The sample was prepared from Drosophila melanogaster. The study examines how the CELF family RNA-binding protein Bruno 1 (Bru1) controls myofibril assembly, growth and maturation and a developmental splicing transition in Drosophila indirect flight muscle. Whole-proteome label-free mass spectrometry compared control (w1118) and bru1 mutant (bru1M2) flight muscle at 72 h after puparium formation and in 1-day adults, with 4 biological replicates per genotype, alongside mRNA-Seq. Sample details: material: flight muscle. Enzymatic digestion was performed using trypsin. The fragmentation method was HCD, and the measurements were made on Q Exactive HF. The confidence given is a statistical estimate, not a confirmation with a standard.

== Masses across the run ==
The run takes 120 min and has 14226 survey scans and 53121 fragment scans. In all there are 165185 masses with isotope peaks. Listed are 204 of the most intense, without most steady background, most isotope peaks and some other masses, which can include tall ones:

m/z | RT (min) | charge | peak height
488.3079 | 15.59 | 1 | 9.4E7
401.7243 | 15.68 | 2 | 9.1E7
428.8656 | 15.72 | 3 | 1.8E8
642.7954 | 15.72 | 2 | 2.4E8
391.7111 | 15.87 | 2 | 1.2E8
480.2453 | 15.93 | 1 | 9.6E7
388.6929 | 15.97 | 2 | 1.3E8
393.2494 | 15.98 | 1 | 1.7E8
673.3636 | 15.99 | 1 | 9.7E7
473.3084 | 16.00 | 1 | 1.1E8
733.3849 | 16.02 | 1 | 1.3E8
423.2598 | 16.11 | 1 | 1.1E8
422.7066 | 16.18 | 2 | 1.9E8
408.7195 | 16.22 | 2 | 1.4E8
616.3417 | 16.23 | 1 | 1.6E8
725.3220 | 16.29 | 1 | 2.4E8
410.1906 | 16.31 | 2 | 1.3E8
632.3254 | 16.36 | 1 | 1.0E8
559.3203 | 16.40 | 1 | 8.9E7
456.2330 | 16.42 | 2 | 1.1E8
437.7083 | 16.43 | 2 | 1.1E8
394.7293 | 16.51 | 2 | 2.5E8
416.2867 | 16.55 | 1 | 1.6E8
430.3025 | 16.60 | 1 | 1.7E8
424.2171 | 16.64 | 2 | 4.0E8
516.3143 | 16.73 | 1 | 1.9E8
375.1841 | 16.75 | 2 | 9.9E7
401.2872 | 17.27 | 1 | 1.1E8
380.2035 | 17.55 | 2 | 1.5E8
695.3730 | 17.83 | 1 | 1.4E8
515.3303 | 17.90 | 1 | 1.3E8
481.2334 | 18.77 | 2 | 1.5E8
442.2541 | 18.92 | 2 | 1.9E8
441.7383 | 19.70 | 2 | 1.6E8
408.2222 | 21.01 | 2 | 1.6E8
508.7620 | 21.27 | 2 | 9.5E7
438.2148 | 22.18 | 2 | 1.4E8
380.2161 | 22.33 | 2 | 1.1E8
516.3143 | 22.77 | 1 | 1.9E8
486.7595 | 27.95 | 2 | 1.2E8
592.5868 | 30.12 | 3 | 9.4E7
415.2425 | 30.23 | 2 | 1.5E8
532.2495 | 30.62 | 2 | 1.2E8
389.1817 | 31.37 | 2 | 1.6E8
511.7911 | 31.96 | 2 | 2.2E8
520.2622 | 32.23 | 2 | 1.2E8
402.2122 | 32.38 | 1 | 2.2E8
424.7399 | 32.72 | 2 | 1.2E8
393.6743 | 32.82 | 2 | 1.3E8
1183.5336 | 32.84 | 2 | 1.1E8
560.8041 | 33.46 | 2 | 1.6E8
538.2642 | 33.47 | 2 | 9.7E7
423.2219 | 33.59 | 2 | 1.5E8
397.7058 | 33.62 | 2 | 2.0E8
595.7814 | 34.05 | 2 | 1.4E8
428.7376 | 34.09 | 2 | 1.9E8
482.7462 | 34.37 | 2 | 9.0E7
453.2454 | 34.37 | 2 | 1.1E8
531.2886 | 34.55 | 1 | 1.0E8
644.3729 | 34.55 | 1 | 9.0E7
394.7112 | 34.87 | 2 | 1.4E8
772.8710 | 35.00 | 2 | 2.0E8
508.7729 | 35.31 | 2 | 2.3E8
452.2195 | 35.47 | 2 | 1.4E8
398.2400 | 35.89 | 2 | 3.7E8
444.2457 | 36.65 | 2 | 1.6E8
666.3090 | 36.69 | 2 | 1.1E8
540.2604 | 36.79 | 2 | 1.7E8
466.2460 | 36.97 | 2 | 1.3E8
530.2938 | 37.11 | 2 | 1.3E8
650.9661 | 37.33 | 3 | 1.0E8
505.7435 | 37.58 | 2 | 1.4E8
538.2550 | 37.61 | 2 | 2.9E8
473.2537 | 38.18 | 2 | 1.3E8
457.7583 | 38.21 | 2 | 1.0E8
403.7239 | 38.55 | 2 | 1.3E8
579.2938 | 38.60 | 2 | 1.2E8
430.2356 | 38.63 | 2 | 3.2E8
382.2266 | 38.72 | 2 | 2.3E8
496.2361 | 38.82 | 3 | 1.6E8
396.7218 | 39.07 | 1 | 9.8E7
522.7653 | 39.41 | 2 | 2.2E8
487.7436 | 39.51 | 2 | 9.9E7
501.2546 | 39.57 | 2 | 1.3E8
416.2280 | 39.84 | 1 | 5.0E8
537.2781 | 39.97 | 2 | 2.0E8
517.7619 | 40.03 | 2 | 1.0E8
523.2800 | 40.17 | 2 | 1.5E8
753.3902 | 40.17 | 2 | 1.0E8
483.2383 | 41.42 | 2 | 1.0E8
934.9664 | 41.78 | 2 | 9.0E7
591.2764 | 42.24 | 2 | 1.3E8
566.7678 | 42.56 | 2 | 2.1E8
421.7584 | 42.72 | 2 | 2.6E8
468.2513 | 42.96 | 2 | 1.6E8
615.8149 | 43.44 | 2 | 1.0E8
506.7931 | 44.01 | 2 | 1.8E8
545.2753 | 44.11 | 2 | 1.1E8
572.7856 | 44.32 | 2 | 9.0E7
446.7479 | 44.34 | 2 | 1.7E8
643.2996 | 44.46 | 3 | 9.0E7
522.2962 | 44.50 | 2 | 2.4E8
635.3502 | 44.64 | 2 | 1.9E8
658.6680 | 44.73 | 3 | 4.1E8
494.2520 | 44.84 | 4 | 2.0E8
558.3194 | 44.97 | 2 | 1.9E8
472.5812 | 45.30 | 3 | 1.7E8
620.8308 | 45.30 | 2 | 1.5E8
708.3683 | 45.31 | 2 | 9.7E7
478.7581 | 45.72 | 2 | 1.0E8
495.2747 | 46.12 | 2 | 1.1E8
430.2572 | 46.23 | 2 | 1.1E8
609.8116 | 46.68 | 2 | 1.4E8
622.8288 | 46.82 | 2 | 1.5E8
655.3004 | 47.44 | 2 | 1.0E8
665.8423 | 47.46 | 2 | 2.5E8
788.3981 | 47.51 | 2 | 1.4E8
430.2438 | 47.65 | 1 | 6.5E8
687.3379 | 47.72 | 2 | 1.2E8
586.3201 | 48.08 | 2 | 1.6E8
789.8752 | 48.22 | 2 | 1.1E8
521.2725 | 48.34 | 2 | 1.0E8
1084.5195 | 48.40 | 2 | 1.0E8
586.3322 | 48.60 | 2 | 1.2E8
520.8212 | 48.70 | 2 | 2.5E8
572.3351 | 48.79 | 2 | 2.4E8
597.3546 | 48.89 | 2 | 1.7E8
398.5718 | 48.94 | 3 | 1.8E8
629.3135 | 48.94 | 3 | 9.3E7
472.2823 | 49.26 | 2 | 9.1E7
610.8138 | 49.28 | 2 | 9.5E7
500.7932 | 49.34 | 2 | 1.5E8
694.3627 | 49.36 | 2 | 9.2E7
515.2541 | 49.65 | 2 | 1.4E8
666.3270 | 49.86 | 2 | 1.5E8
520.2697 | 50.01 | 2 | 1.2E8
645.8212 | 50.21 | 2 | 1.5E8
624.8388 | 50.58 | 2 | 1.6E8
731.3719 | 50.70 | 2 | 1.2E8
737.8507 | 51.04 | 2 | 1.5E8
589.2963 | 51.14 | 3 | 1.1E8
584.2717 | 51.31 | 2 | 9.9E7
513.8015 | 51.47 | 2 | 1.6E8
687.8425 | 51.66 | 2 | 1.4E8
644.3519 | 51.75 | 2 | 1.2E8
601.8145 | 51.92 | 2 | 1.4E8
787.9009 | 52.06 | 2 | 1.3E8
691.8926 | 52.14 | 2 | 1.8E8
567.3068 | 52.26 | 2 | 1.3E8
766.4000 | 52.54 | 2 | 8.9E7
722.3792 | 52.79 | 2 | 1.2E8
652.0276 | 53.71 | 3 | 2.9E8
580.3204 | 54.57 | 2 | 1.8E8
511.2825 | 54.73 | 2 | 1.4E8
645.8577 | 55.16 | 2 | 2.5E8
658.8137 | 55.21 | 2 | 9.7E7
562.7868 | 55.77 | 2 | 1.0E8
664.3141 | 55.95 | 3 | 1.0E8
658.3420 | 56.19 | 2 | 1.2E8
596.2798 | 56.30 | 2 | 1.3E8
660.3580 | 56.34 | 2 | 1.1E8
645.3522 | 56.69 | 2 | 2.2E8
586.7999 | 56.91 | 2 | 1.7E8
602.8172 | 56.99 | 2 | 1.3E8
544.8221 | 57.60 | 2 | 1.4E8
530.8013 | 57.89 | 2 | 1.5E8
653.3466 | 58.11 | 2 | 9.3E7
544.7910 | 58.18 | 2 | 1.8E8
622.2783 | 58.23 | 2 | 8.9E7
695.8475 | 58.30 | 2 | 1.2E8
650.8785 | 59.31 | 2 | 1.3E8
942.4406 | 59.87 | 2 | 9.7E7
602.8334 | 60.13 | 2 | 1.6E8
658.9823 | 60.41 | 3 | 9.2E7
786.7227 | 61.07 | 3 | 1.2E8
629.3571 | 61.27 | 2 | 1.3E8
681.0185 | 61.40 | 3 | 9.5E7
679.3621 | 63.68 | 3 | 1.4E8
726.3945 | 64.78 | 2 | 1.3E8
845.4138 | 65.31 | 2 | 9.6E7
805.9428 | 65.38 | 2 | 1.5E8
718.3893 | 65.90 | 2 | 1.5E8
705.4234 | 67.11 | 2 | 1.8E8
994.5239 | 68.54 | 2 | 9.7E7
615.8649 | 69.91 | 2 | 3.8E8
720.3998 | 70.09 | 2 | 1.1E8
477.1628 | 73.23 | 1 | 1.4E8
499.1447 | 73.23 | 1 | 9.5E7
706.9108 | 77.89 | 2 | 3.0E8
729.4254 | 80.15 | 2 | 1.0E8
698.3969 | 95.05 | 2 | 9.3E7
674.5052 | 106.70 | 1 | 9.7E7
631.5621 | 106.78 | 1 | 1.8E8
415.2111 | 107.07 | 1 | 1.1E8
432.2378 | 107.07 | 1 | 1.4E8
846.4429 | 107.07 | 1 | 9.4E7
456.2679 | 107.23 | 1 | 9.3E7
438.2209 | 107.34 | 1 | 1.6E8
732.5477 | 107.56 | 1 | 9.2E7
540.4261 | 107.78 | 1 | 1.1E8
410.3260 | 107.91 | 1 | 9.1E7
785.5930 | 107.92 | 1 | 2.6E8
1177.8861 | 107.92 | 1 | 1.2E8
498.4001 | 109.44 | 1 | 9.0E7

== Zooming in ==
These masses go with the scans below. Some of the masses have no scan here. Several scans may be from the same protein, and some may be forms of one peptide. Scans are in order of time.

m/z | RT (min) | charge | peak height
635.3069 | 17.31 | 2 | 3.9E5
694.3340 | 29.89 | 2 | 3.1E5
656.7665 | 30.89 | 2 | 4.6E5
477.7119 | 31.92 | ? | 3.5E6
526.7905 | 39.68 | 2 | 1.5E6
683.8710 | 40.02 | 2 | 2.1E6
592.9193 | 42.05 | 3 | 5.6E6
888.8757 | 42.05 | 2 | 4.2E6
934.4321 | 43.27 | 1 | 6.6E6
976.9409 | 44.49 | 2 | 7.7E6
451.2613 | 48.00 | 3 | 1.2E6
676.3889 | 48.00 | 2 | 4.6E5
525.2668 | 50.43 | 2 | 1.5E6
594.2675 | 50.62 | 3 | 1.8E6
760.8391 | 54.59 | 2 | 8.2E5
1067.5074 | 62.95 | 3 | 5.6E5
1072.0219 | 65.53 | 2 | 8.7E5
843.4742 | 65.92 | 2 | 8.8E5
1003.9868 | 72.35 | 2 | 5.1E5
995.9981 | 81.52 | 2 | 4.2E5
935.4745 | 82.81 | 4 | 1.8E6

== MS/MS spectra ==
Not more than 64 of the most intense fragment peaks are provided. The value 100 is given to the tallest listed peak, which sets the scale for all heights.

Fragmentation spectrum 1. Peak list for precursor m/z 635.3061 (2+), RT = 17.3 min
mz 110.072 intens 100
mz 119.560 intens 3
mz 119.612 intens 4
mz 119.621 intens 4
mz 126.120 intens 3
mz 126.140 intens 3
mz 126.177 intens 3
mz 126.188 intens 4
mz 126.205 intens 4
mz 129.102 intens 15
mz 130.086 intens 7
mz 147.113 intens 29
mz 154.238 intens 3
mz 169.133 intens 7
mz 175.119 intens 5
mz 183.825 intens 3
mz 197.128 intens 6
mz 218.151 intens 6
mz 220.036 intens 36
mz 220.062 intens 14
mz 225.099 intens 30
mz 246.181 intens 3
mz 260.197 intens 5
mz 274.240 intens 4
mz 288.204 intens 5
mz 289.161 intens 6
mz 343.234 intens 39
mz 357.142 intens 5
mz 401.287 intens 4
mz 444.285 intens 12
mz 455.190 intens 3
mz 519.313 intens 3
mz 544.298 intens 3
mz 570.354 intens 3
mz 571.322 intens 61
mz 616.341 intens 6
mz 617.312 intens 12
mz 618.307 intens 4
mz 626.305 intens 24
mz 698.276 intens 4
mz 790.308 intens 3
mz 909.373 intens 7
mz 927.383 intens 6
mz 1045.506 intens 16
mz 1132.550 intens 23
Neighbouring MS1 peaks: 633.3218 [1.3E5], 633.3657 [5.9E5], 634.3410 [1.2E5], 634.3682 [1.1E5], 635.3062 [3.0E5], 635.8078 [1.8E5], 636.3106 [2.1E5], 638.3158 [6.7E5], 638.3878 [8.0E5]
Assignment: HSESEQQTPVK
Confidence: very high
Alternatives: none in contention
Protein: Nucleolar protein 58 (nop5, Q9VM69)
Matched peaks: 147.113 y1 | 246.181 y2 | 343.234 y3 | 444.285 y4 | 1132.550 y10 | 225.099 b2 | 698.276 b6 | 927.383 b8 | 129.102 y1-H2O | 130.086 y1-NH3 | 909.373 b8-H2O | 455.190 b8-H2O^2 | 626.305 parent-H2O^2 | 169.133 int PV-CO | 197.128 int PV | 110.072 imm H

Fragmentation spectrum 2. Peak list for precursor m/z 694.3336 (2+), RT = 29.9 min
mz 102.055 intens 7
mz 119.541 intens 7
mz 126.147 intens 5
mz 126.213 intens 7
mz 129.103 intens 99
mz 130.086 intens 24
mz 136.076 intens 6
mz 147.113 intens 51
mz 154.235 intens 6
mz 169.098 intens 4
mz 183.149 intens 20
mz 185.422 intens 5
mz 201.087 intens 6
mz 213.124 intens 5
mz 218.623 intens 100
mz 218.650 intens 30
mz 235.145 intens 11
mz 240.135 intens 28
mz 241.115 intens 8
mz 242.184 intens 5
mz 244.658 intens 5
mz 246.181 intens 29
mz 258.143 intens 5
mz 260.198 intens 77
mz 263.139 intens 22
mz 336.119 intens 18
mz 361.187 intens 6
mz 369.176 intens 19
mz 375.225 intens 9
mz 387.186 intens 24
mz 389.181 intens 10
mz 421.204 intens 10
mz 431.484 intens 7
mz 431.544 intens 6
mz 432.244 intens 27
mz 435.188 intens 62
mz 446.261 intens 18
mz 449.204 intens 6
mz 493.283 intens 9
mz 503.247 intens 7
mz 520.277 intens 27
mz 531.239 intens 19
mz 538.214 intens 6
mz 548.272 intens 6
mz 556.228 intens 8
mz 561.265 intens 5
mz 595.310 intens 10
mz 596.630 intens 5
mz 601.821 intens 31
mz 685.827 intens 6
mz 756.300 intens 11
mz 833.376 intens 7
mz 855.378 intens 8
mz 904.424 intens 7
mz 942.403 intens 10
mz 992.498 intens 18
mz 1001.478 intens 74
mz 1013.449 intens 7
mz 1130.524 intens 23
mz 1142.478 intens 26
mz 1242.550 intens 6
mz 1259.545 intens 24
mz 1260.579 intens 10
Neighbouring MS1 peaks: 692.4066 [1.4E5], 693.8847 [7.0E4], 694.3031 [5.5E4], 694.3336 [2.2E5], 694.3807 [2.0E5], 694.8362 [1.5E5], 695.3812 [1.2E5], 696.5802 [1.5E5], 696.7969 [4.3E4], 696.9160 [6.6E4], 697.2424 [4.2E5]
Assignment: KEEPAEEEAEVK
Confidence: very high
Alternatives: none in contention
Protein: Nucleolar protein 58 (nop5, Q9VM69)
Matched peaks: 147.113 y1 | 246.181 y2 | 375.225 y3 | 446.261 y4 | 833.376 y7 | 904.424 y8 | 1001.478 y9 | 1130.524 y10 | 1259.545 y11 | 258.143 b2 | 387.186 b3 | 942.403 b8 | 1013.449 b9 | 1142.478 b10 | 129.103 y1-H2O | 130.086 y1-NH3 | 1242.550 y11-NH3 | 240.135 b2-H2O | 241.115 b2-NH3 | 369.176 b3-H2O | 685.827 parent-NH3^2 | 556.228 int PAEEE | 102.055 imm E

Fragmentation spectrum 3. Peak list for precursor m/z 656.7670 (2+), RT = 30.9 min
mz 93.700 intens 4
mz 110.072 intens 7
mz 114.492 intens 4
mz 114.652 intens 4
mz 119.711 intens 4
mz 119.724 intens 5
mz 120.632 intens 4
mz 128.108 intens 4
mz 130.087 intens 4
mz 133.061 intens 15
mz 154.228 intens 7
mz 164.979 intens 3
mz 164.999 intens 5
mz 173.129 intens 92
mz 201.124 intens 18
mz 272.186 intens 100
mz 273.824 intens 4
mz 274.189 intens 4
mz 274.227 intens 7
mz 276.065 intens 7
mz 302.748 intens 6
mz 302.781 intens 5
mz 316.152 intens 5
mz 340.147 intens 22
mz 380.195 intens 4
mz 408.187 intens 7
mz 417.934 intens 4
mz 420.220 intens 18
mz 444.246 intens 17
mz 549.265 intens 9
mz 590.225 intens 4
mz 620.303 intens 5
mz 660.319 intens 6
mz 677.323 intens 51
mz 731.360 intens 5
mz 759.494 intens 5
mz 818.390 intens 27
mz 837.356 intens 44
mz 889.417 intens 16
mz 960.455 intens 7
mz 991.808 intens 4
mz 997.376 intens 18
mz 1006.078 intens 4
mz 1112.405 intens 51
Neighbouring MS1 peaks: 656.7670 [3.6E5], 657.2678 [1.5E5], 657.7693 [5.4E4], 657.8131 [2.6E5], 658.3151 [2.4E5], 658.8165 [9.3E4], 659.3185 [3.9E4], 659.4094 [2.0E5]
Assignment: SIDC[+57.0215]C[+57.0215]GAESSAR
Confidence: very high
Alternatives: none in contention
Protein: Sorbitol dehydrogenase (Sord2, O96299)
Matched peaks: 420.220 y4 | 549.265 y5 | 620.303 y6 | 677.323 y7 | 837.356 y8 | 1112.405 y10 | 201.124 b2 | 316.152 b3 | 173.129 a2 | 276.065 int DC[+57.0215]

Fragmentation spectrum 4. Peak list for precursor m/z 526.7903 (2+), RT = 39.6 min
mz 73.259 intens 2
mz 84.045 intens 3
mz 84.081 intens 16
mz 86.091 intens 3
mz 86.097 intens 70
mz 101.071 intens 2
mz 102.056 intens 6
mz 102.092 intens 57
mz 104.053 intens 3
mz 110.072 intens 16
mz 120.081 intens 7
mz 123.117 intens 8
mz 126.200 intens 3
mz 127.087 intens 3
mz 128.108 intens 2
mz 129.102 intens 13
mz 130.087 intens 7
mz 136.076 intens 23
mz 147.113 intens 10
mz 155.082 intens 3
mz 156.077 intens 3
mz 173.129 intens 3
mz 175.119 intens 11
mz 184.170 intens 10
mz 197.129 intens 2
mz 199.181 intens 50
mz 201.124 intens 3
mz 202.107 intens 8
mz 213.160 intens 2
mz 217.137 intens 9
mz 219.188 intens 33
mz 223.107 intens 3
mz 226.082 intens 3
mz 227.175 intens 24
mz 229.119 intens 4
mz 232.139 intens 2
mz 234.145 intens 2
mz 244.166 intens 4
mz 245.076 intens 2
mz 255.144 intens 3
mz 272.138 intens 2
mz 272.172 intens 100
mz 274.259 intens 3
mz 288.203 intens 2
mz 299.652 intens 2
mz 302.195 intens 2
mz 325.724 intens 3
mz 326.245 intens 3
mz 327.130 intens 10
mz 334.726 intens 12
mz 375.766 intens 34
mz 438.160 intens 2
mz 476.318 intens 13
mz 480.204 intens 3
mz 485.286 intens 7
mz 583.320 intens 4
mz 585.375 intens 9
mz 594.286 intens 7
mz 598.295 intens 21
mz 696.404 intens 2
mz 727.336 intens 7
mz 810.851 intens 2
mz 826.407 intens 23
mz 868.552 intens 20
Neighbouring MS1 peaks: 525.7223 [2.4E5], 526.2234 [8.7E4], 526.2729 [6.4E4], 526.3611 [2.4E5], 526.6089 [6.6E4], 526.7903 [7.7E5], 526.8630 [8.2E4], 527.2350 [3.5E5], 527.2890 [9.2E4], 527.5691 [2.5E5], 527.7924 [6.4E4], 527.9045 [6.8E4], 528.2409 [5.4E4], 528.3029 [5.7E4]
Assignment: IIVEPNDPR
Confidence: very high
Alternatives: none in contention
Protein: Rho GDP-dissociation inhibitor 3 (RhoGDI, Q9VW59)
Matched peaks: 175.119 y1 | 272.172 y2 | 598.295 y5 | 299.652 y5^2 | 727.336 y6 | 826.407 y7 | 227.175 b2 | 326.245 b3 | 255.144 y2-NH3 | 199.181 a2 | 201.124 int VE-CO | 213.160 int IV | 229.119 int VE | 327.130 int PND | 84.045 imm E-H2O | 86.097 imm L/I | 102.056 imm E

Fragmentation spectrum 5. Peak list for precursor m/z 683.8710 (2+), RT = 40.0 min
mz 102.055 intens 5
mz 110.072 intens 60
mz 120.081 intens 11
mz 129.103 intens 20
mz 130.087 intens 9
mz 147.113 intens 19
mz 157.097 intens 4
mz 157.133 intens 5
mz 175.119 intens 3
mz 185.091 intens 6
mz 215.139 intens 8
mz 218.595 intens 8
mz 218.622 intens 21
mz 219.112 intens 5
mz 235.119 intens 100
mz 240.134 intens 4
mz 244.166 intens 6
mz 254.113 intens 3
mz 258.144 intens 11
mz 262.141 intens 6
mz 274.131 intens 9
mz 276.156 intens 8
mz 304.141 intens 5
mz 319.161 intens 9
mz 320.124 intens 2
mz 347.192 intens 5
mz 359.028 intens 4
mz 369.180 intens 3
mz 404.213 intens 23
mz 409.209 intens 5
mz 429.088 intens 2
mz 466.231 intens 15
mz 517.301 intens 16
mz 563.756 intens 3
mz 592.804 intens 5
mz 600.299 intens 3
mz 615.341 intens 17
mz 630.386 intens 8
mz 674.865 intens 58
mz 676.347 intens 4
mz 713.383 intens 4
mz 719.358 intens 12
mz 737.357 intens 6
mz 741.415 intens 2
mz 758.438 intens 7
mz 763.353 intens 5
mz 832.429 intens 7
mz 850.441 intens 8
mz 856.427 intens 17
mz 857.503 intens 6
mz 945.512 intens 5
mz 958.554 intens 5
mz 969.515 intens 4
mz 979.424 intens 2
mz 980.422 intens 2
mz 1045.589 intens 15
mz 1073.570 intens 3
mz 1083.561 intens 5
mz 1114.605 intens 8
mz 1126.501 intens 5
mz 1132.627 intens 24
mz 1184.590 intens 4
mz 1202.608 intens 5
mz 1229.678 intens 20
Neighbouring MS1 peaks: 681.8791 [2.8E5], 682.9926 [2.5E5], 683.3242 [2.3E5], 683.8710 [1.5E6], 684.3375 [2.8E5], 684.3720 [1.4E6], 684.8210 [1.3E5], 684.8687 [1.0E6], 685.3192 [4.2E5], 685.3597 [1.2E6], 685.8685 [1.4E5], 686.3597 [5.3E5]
Assignment: HPSSTVQILGAEK
Confidence: very high
Alternatives: none in contention
Protein: Nucleolar protein 58 (nop5, Q9VM69)
Matched peaks: 147.113 y1 | 276.156 y2 | 347.192 y3 | 404.213 y4 | 517.301 y5 | 630.386 y6 | 758.438 y7 | 857.503 y8 | 958.554 y9 | 1045.589 y10 | 1132.627 y11 | 1229.678 y12 | 615.341 y12^2 | 235.119 b2 | 737.357 b7 | 369.180 b7^2 | 850.441 b8 | 129.103 y1-H2O | 130.087 y1-NH3 | 258.144 y2-H2O | 741.415 y7-NH3 | 1114.605 y11-H2O | 304.141 b3-H2O | 719.358 b7-H2O | 832.429 b8-H2O | 945.512 b9-H2O | 1073.570 b11-H2O | 1202.608 b12-H2O | 674.865 parent-H2O^2 | 157.097 int PS-CO | 185.091 int PS | 600.299 int PSSTVQ | 102.055 imm E | 110.072 imm H

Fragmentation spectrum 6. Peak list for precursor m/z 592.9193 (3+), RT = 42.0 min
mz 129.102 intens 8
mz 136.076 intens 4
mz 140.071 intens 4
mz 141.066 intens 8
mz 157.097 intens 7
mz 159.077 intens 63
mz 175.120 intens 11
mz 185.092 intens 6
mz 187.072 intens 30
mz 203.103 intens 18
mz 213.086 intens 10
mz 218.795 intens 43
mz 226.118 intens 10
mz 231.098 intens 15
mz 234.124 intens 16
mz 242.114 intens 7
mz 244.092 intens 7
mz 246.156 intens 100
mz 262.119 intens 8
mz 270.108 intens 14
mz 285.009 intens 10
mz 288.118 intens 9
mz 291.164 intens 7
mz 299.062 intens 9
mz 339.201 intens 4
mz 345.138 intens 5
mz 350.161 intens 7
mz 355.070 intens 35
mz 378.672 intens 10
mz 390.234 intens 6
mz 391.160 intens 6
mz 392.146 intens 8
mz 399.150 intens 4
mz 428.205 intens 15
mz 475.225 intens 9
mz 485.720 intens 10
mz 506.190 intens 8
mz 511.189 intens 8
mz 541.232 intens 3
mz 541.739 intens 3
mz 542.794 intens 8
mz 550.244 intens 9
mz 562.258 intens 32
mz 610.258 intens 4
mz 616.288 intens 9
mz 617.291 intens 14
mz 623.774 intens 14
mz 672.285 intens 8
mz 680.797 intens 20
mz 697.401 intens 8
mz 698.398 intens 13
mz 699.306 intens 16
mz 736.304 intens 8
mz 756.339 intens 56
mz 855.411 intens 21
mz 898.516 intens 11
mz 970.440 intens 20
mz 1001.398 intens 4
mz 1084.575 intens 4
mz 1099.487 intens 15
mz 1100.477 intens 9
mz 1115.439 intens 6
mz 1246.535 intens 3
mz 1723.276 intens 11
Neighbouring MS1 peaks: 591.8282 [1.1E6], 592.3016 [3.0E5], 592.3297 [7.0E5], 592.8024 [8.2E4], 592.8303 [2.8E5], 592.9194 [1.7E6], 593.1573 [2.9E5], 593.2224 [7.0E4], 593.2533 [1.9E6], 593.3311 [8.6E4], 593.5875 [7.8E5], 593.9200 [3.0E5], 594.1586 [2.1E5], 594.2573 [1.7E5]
Assignment: DATENFEDVGHSNDAR
Confidence: very high
Alternatives: none in contention
Protein: Cytochrome b5 (Cyt-b5, Q9V4N3)
Matched peaks: 175.120 y1 | 246.156 y2 | 475.225 y4 | 562.258 y5 | 699.306 y6 | 350.161 y6^2 | 756.339 y7 | 378.672 y7^2 | 855.411 y8 | 428.205 y8^2 | 970.440 y9 | 485.720 y9^2 | 1099.487 y10 | 550.244 y10^2 | 1246.535 y11 | 623.774 y11^2 | 680.797 y12^2 | 187.072 b2 | 288.118 b3 | 541.232 y10-H2O^2 | 672.285 y12-NH3^2 | 736.304 y13-H2O^2 | 270.108 b3-H2O | 399.150 b4-H2O | 159.077 a2 | 129.102 int VG-CO | 157.097 int VG | 203.103 int TE-CO | 213.086 int TE-H2O | 231.098 int TE | 234.124 int NF-CO | 244.092 int EN | 262.119 int NF | 345.138 int TEN | 391.160 int ENF | 392.146 int FED | 506.190 int NFED | 541.739 y10-H2O^2 iso1

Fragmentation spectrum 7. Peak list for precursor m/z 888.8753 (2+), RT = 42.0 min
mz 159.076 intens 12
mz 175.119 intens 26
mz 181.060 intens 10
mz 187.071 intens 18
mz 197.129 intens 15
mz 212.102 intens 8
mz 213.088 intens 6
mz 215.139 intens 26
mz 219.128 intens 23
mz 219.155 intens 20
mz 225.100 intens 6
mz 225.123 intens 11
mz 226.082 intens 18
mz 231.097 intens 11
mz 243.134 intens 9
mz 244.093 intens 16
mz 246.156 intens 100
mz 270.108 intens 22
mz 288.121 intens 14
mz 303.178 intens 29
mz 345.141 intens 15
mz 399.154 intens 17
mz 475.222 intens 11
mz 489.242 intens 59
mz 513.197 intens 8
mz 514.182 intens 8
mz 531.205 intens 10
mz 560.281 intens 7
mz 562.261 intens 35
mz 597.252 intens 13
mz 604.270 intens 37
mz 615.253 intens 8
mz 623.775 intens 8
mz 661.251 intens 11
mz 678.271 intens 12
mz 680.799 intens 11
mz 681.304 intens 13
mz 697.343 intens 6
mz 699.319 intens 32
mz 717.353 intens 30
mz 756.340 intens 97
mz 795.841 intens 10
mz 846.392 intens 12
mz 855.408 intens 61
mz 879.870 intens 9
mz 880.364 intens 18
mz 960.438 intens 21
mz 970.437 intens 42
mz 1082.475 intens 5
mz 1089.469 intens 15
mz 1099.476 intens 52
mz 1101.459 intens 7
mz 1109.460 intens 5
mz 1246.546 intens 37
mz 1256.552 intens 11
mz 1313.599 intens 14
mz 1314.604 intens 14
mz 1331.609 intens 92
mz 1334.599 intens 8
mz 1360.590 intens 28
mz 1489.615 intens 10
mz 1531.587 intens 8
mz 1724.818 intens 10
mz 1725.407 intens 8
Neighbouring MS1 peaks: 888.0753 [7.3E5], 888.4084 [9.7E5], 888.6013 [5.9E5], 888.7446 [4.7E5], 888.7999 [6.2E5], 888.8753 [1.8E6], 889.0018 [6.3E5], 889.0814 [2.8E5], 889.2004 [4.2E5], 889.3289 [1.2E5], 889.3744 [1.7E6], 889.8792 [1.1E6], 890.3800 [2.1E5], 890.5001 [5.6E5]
The same neutral mass as scan 6, in a different charge state and at about the same time. Recurring here: that scan's y6, y7, y8, y9, y10, y11, y11^2 and y12^2.
Assignment: DATENFEDVGHSNDAR
Confidence: very high
Alternatives: none in contention
Protein: Cytochrome b5 (Cyt-b5, Q9V4N3)
Matched peaks: 175.119 y1 | 246.156 y2 | 475.222 y4 | 562.261 y5 | 699.319 y6 | 756.340 y7 | 855.408 y8 | 970.437 y9 | 1099.476 y10 | 1246.546 y11 | 623.775 y11^2 | 1360.590 y12 | 680.799 y12^2 | 795.841 y14^2 | 187.071 b2 | 288.121 b3 | 531.205 b5 | 678.271 b6 | 1531.587 b14 | 681.304 y6-H2O | 270.108 b3-H2O | 399.154 b4-H2O | 513.197 b5-H2O | 514.182 b5-NH3 | 661.251 b6-NH3 | 159.076 a2 | 879.870 parent-H2O^2 | 880.364 parent-NH3^2 | 213.088 int TE-H2O | 225.100 int HS | 226.082 int EN-H2O | 231.097 int TE | 244.093 int EN | 345.141 int TEN

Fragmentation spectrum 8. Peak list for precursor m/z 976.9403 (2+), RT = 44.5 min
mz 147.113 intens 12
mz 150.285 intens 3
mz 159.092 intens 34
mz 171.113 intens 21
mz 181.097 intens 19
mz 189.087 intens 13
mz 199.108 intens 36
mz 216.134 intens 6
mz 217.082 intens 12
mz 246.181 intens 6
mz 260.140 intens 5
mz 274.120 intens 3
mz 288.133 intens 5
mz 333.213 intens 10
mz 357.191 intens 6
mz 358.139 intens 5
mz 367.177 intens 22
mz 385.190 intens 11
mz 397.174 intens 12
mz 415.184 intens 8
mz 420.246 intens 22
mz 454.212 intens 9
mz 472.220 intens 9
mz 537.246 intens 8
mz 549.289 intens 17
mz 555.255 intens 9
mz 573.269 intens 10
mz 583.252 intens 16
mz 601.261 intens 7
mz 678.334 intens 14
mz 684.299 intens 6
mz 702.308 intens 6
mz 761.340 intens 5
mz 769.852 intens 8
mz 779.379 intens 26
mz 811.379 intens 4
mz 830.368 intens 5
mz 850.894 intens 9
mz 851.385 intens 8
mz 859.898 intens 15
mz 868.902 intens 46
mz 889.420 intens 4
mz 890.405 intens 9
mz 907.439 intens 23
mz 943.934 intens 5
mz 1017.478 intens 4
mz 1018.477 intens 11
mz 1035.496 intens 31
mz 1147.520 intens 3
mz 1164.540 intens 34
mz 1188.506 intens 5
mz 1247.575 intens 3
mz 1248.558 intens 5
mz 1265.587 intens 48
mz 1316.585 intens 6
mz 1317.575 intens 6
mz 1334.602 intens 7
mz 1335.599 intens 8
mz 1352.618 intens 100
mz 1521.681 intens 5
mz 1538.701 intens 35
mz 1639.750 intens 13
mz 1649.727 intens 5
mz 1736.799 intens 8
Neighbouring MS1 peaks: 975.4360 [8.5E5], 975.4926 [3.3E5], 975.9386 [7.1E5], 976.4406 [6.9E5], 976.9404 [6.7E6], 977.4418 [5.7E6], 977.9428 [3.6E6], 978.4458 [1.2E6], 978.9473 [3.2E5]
Assignment: SEPTWSTEQQTEESSVK
Confidence: very high
Alternatives: none in contention
Protein: Cytochrome b5 (Cyt-b5, Q9V4N3)
Matched peaks: 147.113 y1 | 246.181 y2 | 333.213 y3 | 420.246 y4 | 549.289 y5 | 678.334 y6 | 779.379 y7 | 907.439 y8 | 1035.496 y9 | 1164.540 y10 | 1265.587 y11 | 1352.618 y12 | 1538.701 y13 | 769.852 y13^2 | 1639.750 y14 | 1736.799 y15 | 868.902 y15^2 | 217.082 b2 | 415.184 b4 | 601.261 b5 | 889.420 y8-H2O | 890.405 y8-NH3 | 1017.478 y9-H2O | 1018.477 y9-NH3 | 1147.520 y10-NH3 | 1247.575 y11-H2O | 1248.558 y11-NH3 | 1334.602 y12-H2O | 1335.599 y12-NH3 | 1521.681 y13-NH3 | 761.340 y13-NH3^2 | 811.379 y14-H2O^2 | 859.898 y15-H2O^2 | 397.174 b4-H2O | 583.252 b5-H2O | 189.087 a2 | 573.269 a5 | 171.113 int PT-CO | 181.097 int PT-H2O | 199.108 int PT | 260.140 int TW-CO | 274.120 int WS | 288.133 int TW | 367.177 int PTW-H2O | 385.190 int PTW | 472.220 int PTWS | 702.308 int PTWSTE | 159.092 imm W

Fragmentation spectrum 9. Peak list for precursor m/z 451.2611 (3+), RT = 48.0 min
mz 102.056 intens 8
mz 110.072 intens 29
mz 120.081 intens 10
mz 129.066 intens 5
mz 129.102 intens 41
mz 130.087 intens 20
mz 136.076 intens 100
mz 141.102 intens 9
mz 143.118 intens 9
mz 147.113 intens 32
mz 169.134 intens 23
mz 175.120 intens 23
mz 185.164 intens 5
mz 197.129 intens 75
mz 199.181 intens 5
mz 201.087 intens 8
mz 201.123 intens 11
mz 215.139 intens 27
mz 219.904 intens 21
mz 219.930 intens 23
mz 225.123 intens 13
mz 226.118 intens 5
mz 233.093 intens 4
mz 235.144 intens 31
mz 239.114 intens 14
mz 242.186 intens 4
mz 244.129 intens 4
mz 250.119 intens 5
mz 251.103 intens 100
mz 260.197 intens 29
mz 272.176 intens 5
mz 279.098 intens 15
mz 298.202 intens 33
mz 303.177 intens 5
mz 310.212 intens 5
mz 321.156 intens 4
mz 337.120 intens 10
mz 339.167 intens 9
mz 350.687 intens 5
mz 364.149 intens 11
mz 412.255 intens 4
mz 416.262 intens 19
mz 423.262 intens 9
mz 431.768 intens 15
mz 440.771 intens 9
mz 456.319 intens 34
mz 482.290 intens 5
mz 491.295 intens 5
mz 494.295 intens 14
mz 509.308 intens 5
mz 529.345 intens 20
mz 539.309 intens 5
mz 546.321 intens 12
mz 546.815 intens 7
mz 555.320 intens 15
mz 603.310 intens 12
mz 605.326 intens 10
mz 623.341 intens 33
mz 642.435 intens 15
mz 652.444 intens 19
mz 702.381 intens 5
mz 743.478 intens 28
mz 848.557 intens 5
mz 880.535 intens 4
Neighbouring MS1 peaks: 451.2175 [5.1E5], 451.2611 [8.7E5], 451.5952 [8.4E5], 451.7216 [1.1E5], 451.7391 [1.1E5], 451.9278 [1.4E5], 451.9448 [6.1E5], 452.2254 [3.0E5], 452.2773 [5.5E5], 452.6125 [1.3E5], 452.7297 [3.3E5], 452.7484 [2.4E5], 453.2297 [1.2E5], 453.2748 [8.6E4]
Assignment: ELGATHTLLLQR
Confidence: very high
Alternatives: none in contention
Protein: Sorbitol dehydrogenase (Sord2, O96299)
Matched peaks: 175.120 y1 | 303.177 y2 | 416.262 y3 | 529.345 y4 | 642.435 y5 | 743.478 y6 | 880.535 y7 | 440.771 y7^2 | 491.295 y8^2 | 555.320 y10^2 | 431.768 y7-H2O^2 | 482.290 y8-H2O^2 | 546.321 y10-H2O^2 | 546.815 y10-NH3^2 | 225.123 b2-H2O | 102.056 a1 | 215.139 a2 | 110.072 imm H

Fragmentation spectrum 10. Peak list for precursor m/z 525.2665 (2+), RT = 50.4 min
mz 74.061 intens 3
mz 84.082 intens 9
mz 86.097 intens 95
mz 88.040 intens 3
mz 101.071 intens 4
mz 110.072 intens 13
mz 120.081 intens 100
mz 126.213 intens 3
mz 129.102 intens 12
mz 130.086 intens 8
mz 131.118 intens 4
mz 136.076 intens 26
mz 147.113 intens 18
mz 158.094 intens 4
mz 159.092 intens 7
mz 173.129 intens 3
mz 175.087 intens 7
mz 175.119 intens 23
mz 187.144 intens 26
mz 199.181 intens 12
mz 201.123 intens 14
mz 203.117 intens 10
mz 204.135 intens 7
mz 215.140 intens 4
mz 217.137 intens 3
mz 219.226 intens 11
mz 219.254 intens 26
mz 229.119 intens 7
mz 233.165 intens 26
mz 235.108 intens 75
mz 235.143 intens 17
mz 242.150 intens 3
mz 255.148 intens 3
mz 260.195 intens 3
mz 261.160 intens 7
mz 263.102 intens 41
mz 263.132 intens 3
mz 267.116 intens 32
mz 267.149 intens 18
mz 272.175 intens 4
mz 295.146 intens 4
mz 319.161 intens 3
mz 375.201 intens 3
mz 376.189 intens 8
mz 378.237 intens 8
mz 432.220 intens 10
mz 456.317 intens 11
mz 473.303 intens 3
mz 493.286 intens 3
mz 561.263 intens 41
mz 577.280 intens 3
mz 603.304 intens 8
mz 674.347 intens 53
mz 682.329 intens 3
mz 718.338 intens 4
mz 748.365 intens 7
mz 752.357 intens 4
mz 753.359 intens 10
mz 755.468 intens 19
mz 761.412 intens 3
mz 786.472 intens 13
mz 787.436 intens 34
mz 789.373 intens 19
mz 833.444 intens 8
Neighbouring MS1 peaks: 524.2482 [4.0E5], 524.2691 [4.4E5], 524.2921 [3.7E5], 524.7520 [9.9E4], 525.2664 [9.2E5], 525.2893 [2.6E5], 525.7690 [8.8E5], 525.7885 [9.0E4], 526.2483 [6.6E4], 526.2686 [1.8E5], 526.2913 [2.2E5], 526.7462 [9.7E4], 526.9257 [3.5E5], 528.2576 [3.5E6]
Assignment: DFLIEQER
Confidence: very high
Alternatives: none in contention
Protein: LDLR chaperone boca (boca, Q8T9B6)
Matched peaks: 175.119 y1 | 432.220 y3 | 561.263 y4 | 674.347 y5 | 787.436 y6 | 263.102 b2 | 376.189 b3 | 158.094 y1-NH3 | 88.040 a1 | 235.108 a2 | 233.165 int FL-CO | 261.160 int FL | 86.097 imm L/I | 101.071 imm Q | 120.081 imm F

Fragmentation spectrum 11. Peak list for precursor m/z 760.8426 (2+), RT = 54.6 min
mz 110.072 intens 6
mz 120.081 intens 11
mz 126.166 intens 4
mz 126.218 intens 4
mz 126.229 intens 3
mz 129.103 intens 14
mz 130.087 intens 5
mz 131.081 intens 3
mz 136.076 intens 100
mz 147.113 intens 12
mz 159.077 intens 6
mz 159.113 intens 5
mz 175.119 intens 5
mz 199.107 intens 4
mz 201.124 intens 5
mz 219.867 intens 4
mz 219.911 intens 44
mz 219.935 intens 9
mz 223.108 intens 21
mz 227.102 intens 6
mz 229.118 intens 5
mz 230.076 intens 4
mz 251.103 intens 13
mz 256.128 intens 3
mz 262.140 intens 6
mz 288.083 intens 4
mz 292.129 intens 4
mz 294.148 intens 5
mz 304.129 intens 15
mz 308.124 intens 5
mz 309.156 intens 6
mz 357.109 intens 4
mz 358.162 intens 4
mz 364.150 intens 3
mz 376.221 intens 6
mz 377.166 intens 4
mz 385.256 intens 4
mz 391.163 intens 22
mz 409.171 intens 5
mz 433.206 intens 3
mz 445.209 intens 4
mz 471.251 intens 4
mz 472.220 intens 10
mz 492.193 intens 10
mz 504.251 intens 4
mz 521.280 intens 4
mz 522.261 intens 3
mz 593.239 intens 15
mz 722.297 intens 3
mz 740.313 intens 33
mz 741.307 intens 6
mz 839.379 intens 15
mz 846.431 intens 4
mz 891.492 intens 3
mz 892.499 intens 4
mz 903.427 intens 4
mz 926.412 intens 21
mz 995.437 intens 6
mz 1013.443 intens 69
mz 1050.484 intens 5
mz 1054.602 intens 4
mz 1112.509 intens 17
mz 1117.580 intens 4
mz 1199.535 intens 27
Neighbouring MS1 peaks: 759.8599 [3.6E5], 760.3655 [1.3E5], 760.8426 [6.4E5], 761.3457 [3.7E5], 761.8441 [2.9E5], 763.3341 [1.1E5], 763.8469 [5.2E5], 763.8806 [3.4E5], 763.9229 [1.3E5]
Assignment: GTYSVSSVFTDDDK
Confidence: very high
Alternatives: none in contention
Protein: Rho GDP-dissociation inhibitor 3 (RhoGDI, Q9VW59)
Matched peaks: 147.113 y1 | 262.140 y2 | 377.166 y3 | 492.193 y4 | 593.239 y5 | 740.313 y6 | 839.379 y7 | 926.412 y8 | 1013.443 y9 | 1112.509 y10 | 1199.535 y11 | 159.077 b2 | 409.171 b4 | 129.103 y1-H2O | 130.087 y1-NH3 | 722.297 y6-H2O | 995.437 y9-H2O | 304.129 b3-H2O | 391.163 b4-H2O | 131.081 a2 | 294.148 a3 | 223.108 int YS-CO | 251.103 int YS | 364.150 int FTD | 120.081 imm F | 136.076 imm Y

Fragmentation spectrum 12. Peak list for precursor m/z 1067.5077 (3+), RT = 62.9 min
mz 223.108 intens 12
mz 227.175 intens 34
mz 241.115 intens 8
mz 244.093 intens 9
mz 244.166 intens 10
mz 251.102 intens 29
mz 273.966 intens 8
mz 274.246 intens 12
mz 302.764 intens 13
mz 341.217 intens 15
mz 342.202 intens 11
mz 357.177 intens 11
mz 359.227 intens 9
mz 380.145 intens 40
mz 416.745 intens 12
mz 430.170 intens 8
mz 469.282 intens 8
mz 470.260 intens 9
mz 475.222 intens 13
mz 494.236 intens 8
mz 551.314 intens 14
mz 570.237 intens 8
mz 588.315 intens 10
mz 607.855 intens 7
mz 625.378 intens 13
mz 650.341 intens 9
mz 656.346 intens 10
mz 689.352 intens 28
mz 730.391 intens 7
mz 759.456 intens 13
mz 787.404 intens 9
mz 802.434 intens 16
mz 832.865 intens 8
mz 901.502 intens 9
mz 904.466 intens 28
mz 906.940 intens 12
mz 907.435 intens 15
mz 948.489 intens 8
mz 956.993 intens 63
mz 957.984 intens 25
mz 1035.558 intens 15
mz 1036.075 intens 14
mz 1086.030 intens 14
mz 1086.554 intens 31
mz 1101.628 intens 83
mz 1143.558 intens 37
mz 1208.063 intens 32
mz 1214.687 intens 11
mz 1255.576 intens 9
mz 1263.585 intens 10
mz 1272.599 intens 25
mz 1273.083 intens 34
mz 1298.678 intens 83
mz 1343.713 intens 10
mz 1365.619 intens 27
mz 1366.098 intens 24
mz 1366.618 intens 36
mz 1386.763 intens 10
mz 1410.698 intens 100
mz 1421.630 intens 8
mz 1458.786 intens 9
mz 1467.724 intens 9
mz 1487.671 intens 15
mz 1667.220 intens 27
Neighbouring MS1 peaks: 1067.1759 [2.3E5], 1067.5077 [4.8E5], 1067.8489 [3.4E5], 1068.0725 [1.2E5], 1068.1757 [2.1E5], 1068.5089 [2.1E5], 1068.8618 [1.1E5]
Assignment: LLDQWEEDEEPLEDDELPEHLRPQPK with an M+1 precursor
Confidence: very high
Alternatives: none in contention
Protein: LDLR chaperone boca (boca, Q8T9B6)
Matched peaks: 244.166 y2 | 469.282 y4 | 625.378 y5 | 1101.628 y9 | 551.314 y9^2 | 1214.687 y10 | 607.855 y10^2 | 1458.786 y12 | 787.404 y13^2 | 956.993 y16^2 | 1086.030 y18^2 | 1143.558 y19^2 | 1208.063 y20^2 | 1272.599 y21^2 | 1365.619 y22^2 | 227.175 b2 | 342.202 b3 | 470.260 b4 | 656.346 b5 | 1366.098 b22^2 | 948.489 y16-NH3^2 | 1263.585 y21-H2O^2 | 357.177 int LDQ | 430.170 int DQW | 570.237 int PLEDD

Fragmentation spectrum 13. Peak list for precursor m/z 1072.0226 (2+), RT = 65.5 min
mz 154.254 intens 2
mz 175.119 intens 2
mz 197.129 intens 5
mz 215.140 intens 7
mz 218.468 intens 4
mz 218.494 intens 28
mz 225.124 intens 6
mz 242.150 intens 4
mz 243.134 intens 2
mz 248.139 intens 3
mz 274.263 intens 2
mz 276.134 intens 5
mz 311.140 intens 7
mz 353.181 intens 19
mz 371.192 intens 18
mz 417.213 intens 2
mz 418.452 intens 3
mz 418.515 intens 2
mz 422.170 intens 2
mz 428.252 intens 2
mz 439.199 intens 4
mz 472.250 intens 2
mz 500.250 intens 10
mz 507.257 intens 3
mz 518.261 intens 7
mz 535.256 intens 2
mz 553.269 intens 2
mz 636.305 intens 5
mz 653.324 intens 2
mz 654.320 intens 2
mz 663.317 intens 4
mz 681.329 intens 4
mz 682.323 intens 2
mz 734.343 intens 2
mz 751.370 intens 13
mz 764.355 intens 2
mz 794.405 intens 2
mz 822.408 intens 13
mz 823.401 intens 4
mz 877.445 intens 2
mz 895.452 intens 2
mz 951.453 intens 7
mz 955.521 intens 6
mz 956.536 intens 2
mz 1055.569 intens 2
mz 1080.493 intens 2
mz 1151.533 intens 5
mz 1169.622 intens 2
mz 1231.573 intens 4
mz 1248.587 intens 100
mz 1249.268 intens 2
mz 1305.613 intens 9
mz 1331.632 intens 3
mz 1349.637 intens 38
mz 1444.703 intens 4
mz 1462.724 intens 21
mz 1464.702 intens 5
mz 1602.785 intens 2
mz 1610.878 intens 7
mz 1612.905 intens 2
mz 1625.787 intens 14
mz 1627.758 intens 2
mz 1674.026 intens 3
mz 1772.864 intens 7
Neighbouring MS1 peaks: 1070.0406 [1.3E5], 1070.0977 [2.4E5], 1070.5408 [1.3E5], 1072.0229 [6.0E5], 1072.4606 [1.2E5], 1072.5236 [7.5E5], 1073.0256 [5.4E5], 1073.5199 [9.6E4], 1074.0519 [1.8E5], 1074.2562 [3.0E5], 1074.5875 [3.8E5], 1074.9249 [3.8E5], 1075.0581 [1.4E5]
Assignment: EIQFYLTPAEEAPSGTFSR
Confidence: very high
Alternatives: none in contention
Protein: Rho GDP-dissociation inhibitor 3 (RhoGDI, Q9VW59)
Matched peaks: 175.119 y1 | 654.320 y6 | 751.370 y7 | 822.408 y8 | 951.453 y9 | 1080.493 y10 | 1151.533 y11 | 1248.587 y12 | 1349.637 y13 | 1462.724 y14 | 1625.787 y15 | 1772.864 y16 | 243.134 b2 | 371.192 b3 | 518.261 b4 | 681.329 b5 | 794.405 b6 | 895.452 b7 | 636.305 y6-H2O | 734.343 y7-NH3 | 1231.573 y12-NH3 | 1331.632 y13-H2O | 1444.703 y14-H2O | 225.124 b2-H2O | 353.181 b3-H2O | 500.250 b4-H2O | 663.317 b5-H2O | 877.445 b7-H2O | 215.140 a2 | 242.150 int IQ | 248.139 int QF-CO | 276.134 int QF | 311.140 int FY | 439.199 int QFY

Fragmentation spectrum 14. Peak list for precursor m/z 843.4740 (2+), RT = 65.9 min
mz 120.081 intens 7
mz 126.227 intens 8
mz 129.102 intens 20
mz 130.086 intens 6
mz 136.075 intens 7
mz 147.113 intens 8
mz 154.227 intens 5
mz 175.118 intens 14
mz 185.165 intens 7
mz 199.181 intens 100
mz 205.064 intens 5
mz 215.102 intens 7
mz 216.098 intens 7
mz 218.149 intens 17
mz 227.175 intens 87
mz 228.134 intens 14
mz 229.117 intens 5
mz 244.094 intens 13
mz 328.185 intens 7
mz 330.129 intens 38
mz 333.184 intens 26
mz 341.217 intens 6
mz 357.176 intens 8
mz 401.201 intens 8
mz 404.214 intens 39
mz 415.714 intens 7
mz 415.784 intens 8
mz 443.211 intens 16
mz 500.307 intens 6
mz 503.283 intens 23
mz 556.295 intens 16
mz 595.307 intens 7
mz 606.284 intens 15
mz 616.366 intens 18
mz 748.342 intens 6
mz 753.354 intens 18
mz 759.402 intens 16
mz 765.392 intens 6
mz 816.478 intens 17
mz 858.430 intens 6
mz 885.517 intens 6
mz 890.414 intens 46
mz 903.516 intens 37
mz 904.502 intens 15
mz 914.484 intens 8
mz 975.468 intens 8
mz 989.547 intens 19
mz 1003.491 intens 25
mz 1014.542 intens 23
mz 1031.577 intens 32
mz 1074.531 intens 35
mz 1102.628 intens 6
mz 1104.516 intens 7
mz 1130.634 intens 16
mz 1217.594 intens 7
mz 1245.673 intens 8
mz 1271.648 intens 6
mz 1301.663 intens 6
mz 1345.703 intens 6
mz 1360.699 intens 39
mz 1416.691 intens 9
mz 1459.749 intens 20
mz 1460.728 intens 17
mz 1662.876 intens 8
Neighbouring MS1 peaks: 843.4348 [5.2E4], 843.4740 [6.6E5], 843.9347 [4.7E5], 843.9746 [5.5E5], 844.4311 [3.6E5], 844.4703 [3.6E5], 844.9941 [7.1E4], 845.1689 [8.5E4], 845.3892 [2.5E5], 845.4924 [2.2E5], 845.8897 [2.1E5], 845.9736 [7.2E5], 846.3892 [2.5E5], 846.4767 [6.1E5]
Assignment: LLVDDVQSSLLVADAK
Confidence: very high
Alternatives: none in contention
Protein: Nucleolar protein 58 (nop5, Q9VM69)
Matched peaks: 147.113 y1 | 218.149 y2 | 404.214 y4 | 503.283 y5 | 616.366 y6 | 816.478 y8 | 903.516 y9 | 1031.577 y10 | 1130.634 y11 | 1245.673 y12 | 1360.699 y13 | 1459.749 y14 | 227.175 b2 | 556.295 b5 | 129.102 y1-H2O | 130.086 y1-NH3 | 885.517 y9-H2O | 1014.542 y10-NH3 | 199.181 a2 | 215.102 int VD | 216.098 int QS | 228.134 int VQ | 328.185 int LVD | 330.129 int VDD | 357.176 int VADA | 443.211 int LVDD
Another precursor seems to contribute: GVLDNIALHFTGDASR/2 at m/z 843.43, with 175.118 y1 | 606.284 y6 | 753.354 y7 | 890.414 y8 | 1003.491 y9 | 1074.531 y10 | 1301.663 y12 | 1416.691 y13

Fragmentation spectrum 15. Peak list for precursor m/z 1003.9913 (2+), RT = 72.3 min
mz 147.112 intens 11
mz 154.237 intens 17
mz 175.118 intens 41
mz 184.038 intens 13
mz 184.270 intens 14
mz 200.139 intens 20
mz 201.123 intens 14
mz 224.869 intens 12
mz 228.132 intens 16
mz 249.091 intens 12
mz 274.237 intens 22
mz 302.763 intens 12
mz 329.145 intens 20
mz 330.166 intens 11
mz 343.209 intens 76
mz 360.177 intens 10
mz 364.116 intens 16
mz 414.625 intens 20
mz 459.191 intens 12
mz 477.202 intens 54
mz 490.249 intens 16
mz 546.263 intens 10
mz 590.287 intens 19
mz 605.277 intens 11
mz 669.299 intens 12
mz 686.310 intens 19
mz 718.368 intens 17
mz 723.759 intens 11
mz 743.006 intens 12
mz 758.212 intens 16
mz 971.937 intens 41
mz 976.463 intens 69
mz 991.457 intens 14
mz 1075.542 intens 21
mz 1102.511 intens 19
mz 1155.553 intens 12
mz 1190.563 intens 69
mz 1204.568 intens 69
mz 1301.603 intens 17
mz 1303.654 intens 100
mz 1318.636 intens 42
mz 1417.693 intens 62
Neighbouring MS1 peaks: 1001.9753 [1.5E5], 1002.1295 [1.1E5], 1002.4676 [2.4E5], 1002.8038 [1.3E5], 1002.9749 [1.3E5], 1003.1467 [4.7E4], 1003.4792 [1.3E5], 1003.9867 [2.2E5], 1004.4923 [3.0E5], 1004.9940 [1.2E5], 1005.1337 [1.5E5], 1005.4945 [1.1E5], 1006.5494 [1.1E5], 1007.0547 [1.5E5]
Assignment: IDTM[+15.9949]IVQAQC[+57.0215]LLDDLDK
Confidence: very high
Alternatives: none in contention
Protein: Nucleolar protein 58 (nop5, Q9VM69)
Matched peaks: 147.112 y1 | 490.249 y4 | 605.277 y5 | 718.368 y6 | 991.457 y8 | 1190.563 y10 | 1318.636 y11 | 1417.693 y12 | 330.166 b3 | 477.202 b4 | 590.287 b5 | 1102.511 y9-NH3 | 1301.603 y11-NH3 | 459.191 b4-H2O | 201.123 a2 | 364.116 int DTM[+15.9949]

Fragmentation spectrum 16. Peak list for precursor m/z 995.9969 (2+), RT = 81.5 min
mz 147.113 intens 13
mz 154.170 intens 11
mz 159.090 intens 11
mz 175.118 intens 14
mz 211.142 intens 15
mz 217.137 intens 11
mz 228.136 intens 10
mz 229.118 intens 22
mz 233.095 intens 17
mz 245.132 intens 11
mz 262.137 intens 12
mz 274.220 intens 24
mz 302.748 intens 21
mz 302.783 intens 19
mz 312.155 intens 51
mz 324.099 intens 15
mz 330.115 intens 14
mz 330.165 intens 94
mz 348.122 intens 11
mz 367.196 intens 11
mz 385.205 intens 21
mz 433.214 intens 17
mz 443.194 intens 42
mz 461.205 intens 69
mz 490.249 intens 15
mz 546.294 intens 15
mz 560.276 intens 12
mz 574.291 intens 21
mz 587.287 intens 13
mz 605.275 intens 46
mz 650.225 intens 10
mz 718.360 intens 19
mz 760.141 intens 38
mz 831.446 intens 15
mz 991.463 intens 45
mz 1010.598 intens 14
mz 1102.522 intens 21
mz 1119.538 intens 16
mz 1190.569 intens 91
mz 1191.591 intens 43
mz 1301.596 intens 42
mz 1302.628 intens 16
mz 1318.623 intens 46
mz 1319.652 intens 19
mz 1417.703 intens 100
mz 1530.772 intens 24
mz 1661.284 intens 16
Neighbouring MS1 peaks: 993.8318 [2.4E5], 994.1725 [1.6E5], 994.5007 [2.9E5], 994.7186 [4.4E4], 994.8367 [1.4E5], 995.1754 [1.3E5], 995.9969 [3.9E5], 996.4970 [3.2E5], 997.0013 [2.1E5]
Compared with scan 15, the neutral mass is about 15.99 Da lighter. The peaks in common include that scan's y1, y4, y5, y6, y8, y10, y11 and y12. Moved by the same mass: that scan's b4 to 461.205, b5 to 574.291.
Assignment: IDTMIVQAQC[+57.0215]LLDDLDK
Confidence: very high
Alternatives: none in contention
Protein: Nucleolar protein 58 (nop5, Q9VM69)
Matched peaks: 147.113 y1 | 262.137 y2 | 490.249 y4 | 605.275 y5 | 718.360 y6 | 831.446 y7 | 991.463 y8 | 1119.538 y9 | 560.276 y9^2 | 1190.569 y10 | 1318.623 y11 | 1417.703 y12 | 1530.772 y13 | 229.118 b2 | 330.165 b3 | 461.205 b4 | 574.291 b5 | 1102.522 y9-NH3 | 587.287 y10-NH3^2 | 1301.596 y11-NH3 | 312.155 b3-H2O | 443.194 b4-H2O | 433.214 a4 | 546.294 a5 | 217.137 int MI-CO | 228.136 int VQ | 233.095 int TM | 245.132 int MI | 348.122 int DTM

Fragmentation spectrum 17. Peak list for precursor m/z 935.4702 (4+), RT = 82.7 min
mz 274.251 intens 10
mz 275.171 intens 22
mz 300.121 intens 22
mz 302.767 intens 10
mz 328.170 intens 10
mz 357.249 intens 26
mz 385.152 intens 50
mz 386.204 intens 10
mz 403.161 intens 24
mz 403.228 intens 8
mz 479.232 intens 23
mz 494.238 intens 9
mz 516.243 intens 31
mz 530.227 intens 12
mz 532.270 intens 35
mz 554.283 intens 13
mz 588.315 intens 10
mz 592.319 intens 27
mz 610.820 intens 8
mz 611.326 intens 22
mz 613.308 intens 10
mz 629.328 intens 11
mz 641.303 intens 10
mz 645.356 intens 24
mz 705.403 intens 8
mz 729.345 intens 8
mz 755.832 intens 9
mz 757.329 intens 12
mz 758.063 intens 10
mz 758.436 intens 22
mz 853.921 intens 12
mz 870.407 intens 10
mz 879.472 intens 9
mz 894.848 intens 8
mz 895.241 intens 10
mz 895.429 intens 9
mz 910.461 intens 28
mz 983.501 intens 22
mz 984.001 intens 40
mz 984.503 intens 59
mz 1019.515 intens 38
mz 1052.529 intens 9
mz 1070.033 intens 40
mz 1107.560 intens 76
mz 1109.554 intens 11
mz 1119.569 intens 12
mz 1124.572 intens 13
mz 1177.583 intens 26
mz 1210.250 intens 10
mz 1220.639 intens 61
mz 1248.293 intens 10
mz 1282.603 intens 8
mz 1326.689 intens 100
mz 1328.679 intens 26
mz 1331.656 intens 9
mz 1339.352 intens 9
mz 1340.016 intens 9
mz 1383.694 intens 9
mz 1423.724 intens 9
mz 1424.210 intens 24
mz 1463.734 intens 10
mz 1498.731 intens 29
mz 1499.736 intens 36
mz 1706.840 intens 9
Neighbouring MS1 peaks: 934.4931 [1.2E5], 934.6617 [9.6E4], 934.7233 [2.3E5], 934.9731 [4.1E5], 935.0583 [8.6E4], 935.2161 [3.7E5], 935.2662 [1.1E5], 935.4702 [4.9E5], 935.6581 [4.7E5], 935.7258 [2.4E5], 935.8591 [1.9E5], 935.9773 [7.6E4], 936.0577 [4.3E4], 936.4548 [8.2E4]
Assignment: DTWLLIHNNIYDVTAFLNEHPGGEEVLIEQAGK with an M+3 precursor
Confidence: very high
Alternatives: none in contention
Protein: Cytochrome b5 (Cyt-b5, Q9V4N3)
Matched peaks: 275.171 y3 | 403.228 y4 | 532.270 y5 | 645.356 y6 | 758.436 y7 | 1326.689 y13 | 1463.734 y14 | 1706.840 y16 | 853.921 y16^2 | 910.461 y17^2 | 984.001 y18^2 | 1019.515 y19^2 | 1070.033 y20^2 | 1119.569 y21^2 | 403.161 b3 | 516.243 b4 | 629.328 b5 | 879.472 b7 | 1107.560 b9 | 554.283 b9^2 | 1220.639 b10 | 610.820 b10^2 | 1383.694 b11 | 1498.731 b12 | 386.204 y4-NH3 | 385.152 b3-H2O | 611.326 b5-H2O | 479.232 int IHNN | 494.238 int LNEH | 984.503 y18^2 iso1 | 1499.736 b12 iso1

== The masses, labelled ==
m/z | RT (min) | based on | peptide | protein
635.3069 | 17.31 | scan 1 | HSESEQQTPVK | nop5
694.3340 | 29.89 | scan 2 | KEEPAEEEAEVK | nop5
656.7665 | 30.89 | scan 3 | SIDC[+57.0215]C[+57.0215]GAESSAR | Sord2
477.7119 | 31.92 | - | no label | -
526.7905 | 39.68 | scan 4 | IIVEPNDPR | RhoGDI
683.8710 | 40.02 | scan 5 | HPSSTVQILGAEK | nop5
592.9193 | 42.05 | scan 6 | DATENFEDVGHSNDAR | Cyt-b5
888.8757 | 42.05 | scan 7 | DATENFEDVGHSNDAR | Cyt-b5
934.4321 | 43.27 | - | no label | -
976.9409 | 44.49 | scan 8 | SEPTWSTEQQTEESSVK | Cyt-b5
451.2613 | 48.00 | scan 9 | ELGATHTLLLQR | Sord2
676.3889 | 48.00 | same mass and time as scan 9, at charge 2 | ELGATHTLLLQR | Sord2
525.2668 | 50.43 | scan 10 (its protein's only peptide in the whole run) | DFLIEQER | boca (rests on one peptide)
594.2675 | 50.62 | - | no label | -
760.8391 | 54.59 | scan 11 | GTYSVSSVFTDDDK | RhoGDI
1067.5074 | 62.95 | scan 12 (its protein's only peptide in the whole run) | LLDQWEEDEEPLEDDELPEHLRPQPK with an M+1 precursor | boca (rests on one peptide)
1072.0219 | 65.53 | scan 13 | EIQFYLTPAEEAPSGTFSR | RhoGDI
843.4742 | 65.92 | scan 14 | LLVDDVQSSLLVADAK | nop5
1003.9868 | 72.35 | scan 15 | IDTM[+15.9949]IVQAQC[+57.0215]LLDDLDK | nop5
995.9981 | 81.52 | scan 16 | IDTMIVQAQC[+57.0215]LLDDLDK | nop5
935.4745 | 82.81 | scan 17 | DTWLLIHNNIYDVTAFLNEHPGGEEVLIEQAGK with an M+3 precursor | Cyt-b5

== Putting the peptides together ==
- Scans 1, 2, 5, 14, 15 and 16: 5 peptides of Nucleolar protein 58 (nop5, Q9VM69). These scans cover residues 79-94, 159-175, 312-324 and 445-467 of its 511 residues.
- Scans 3 and 9: 2 peptides of Sorbitol dehydrogenase (Sord2, O96299). These scans cover residues 211-222 and 244-255 of its 360 residues.
- Scans 4, 11 and 13: 3 peptides of Rho GDP-dissociation inhibitor 3 (RhoGDI, Q9VW59). These scans cover residues 59-67 and 152-184 of its 201 residues.
- Scans 6, 7, 8 and 17: 3 peptides of Cytochrome b5 (Cyt-b5, Q9V4N3). These scans cover residues 22-70 and 93-109 of its 134 residues.
- Scans 10 and 12: 2 peptides of LDLR chaperone boca (boca, Q8T9B6). These scans cover residues 45-70 and 152-159 of its 180 residues.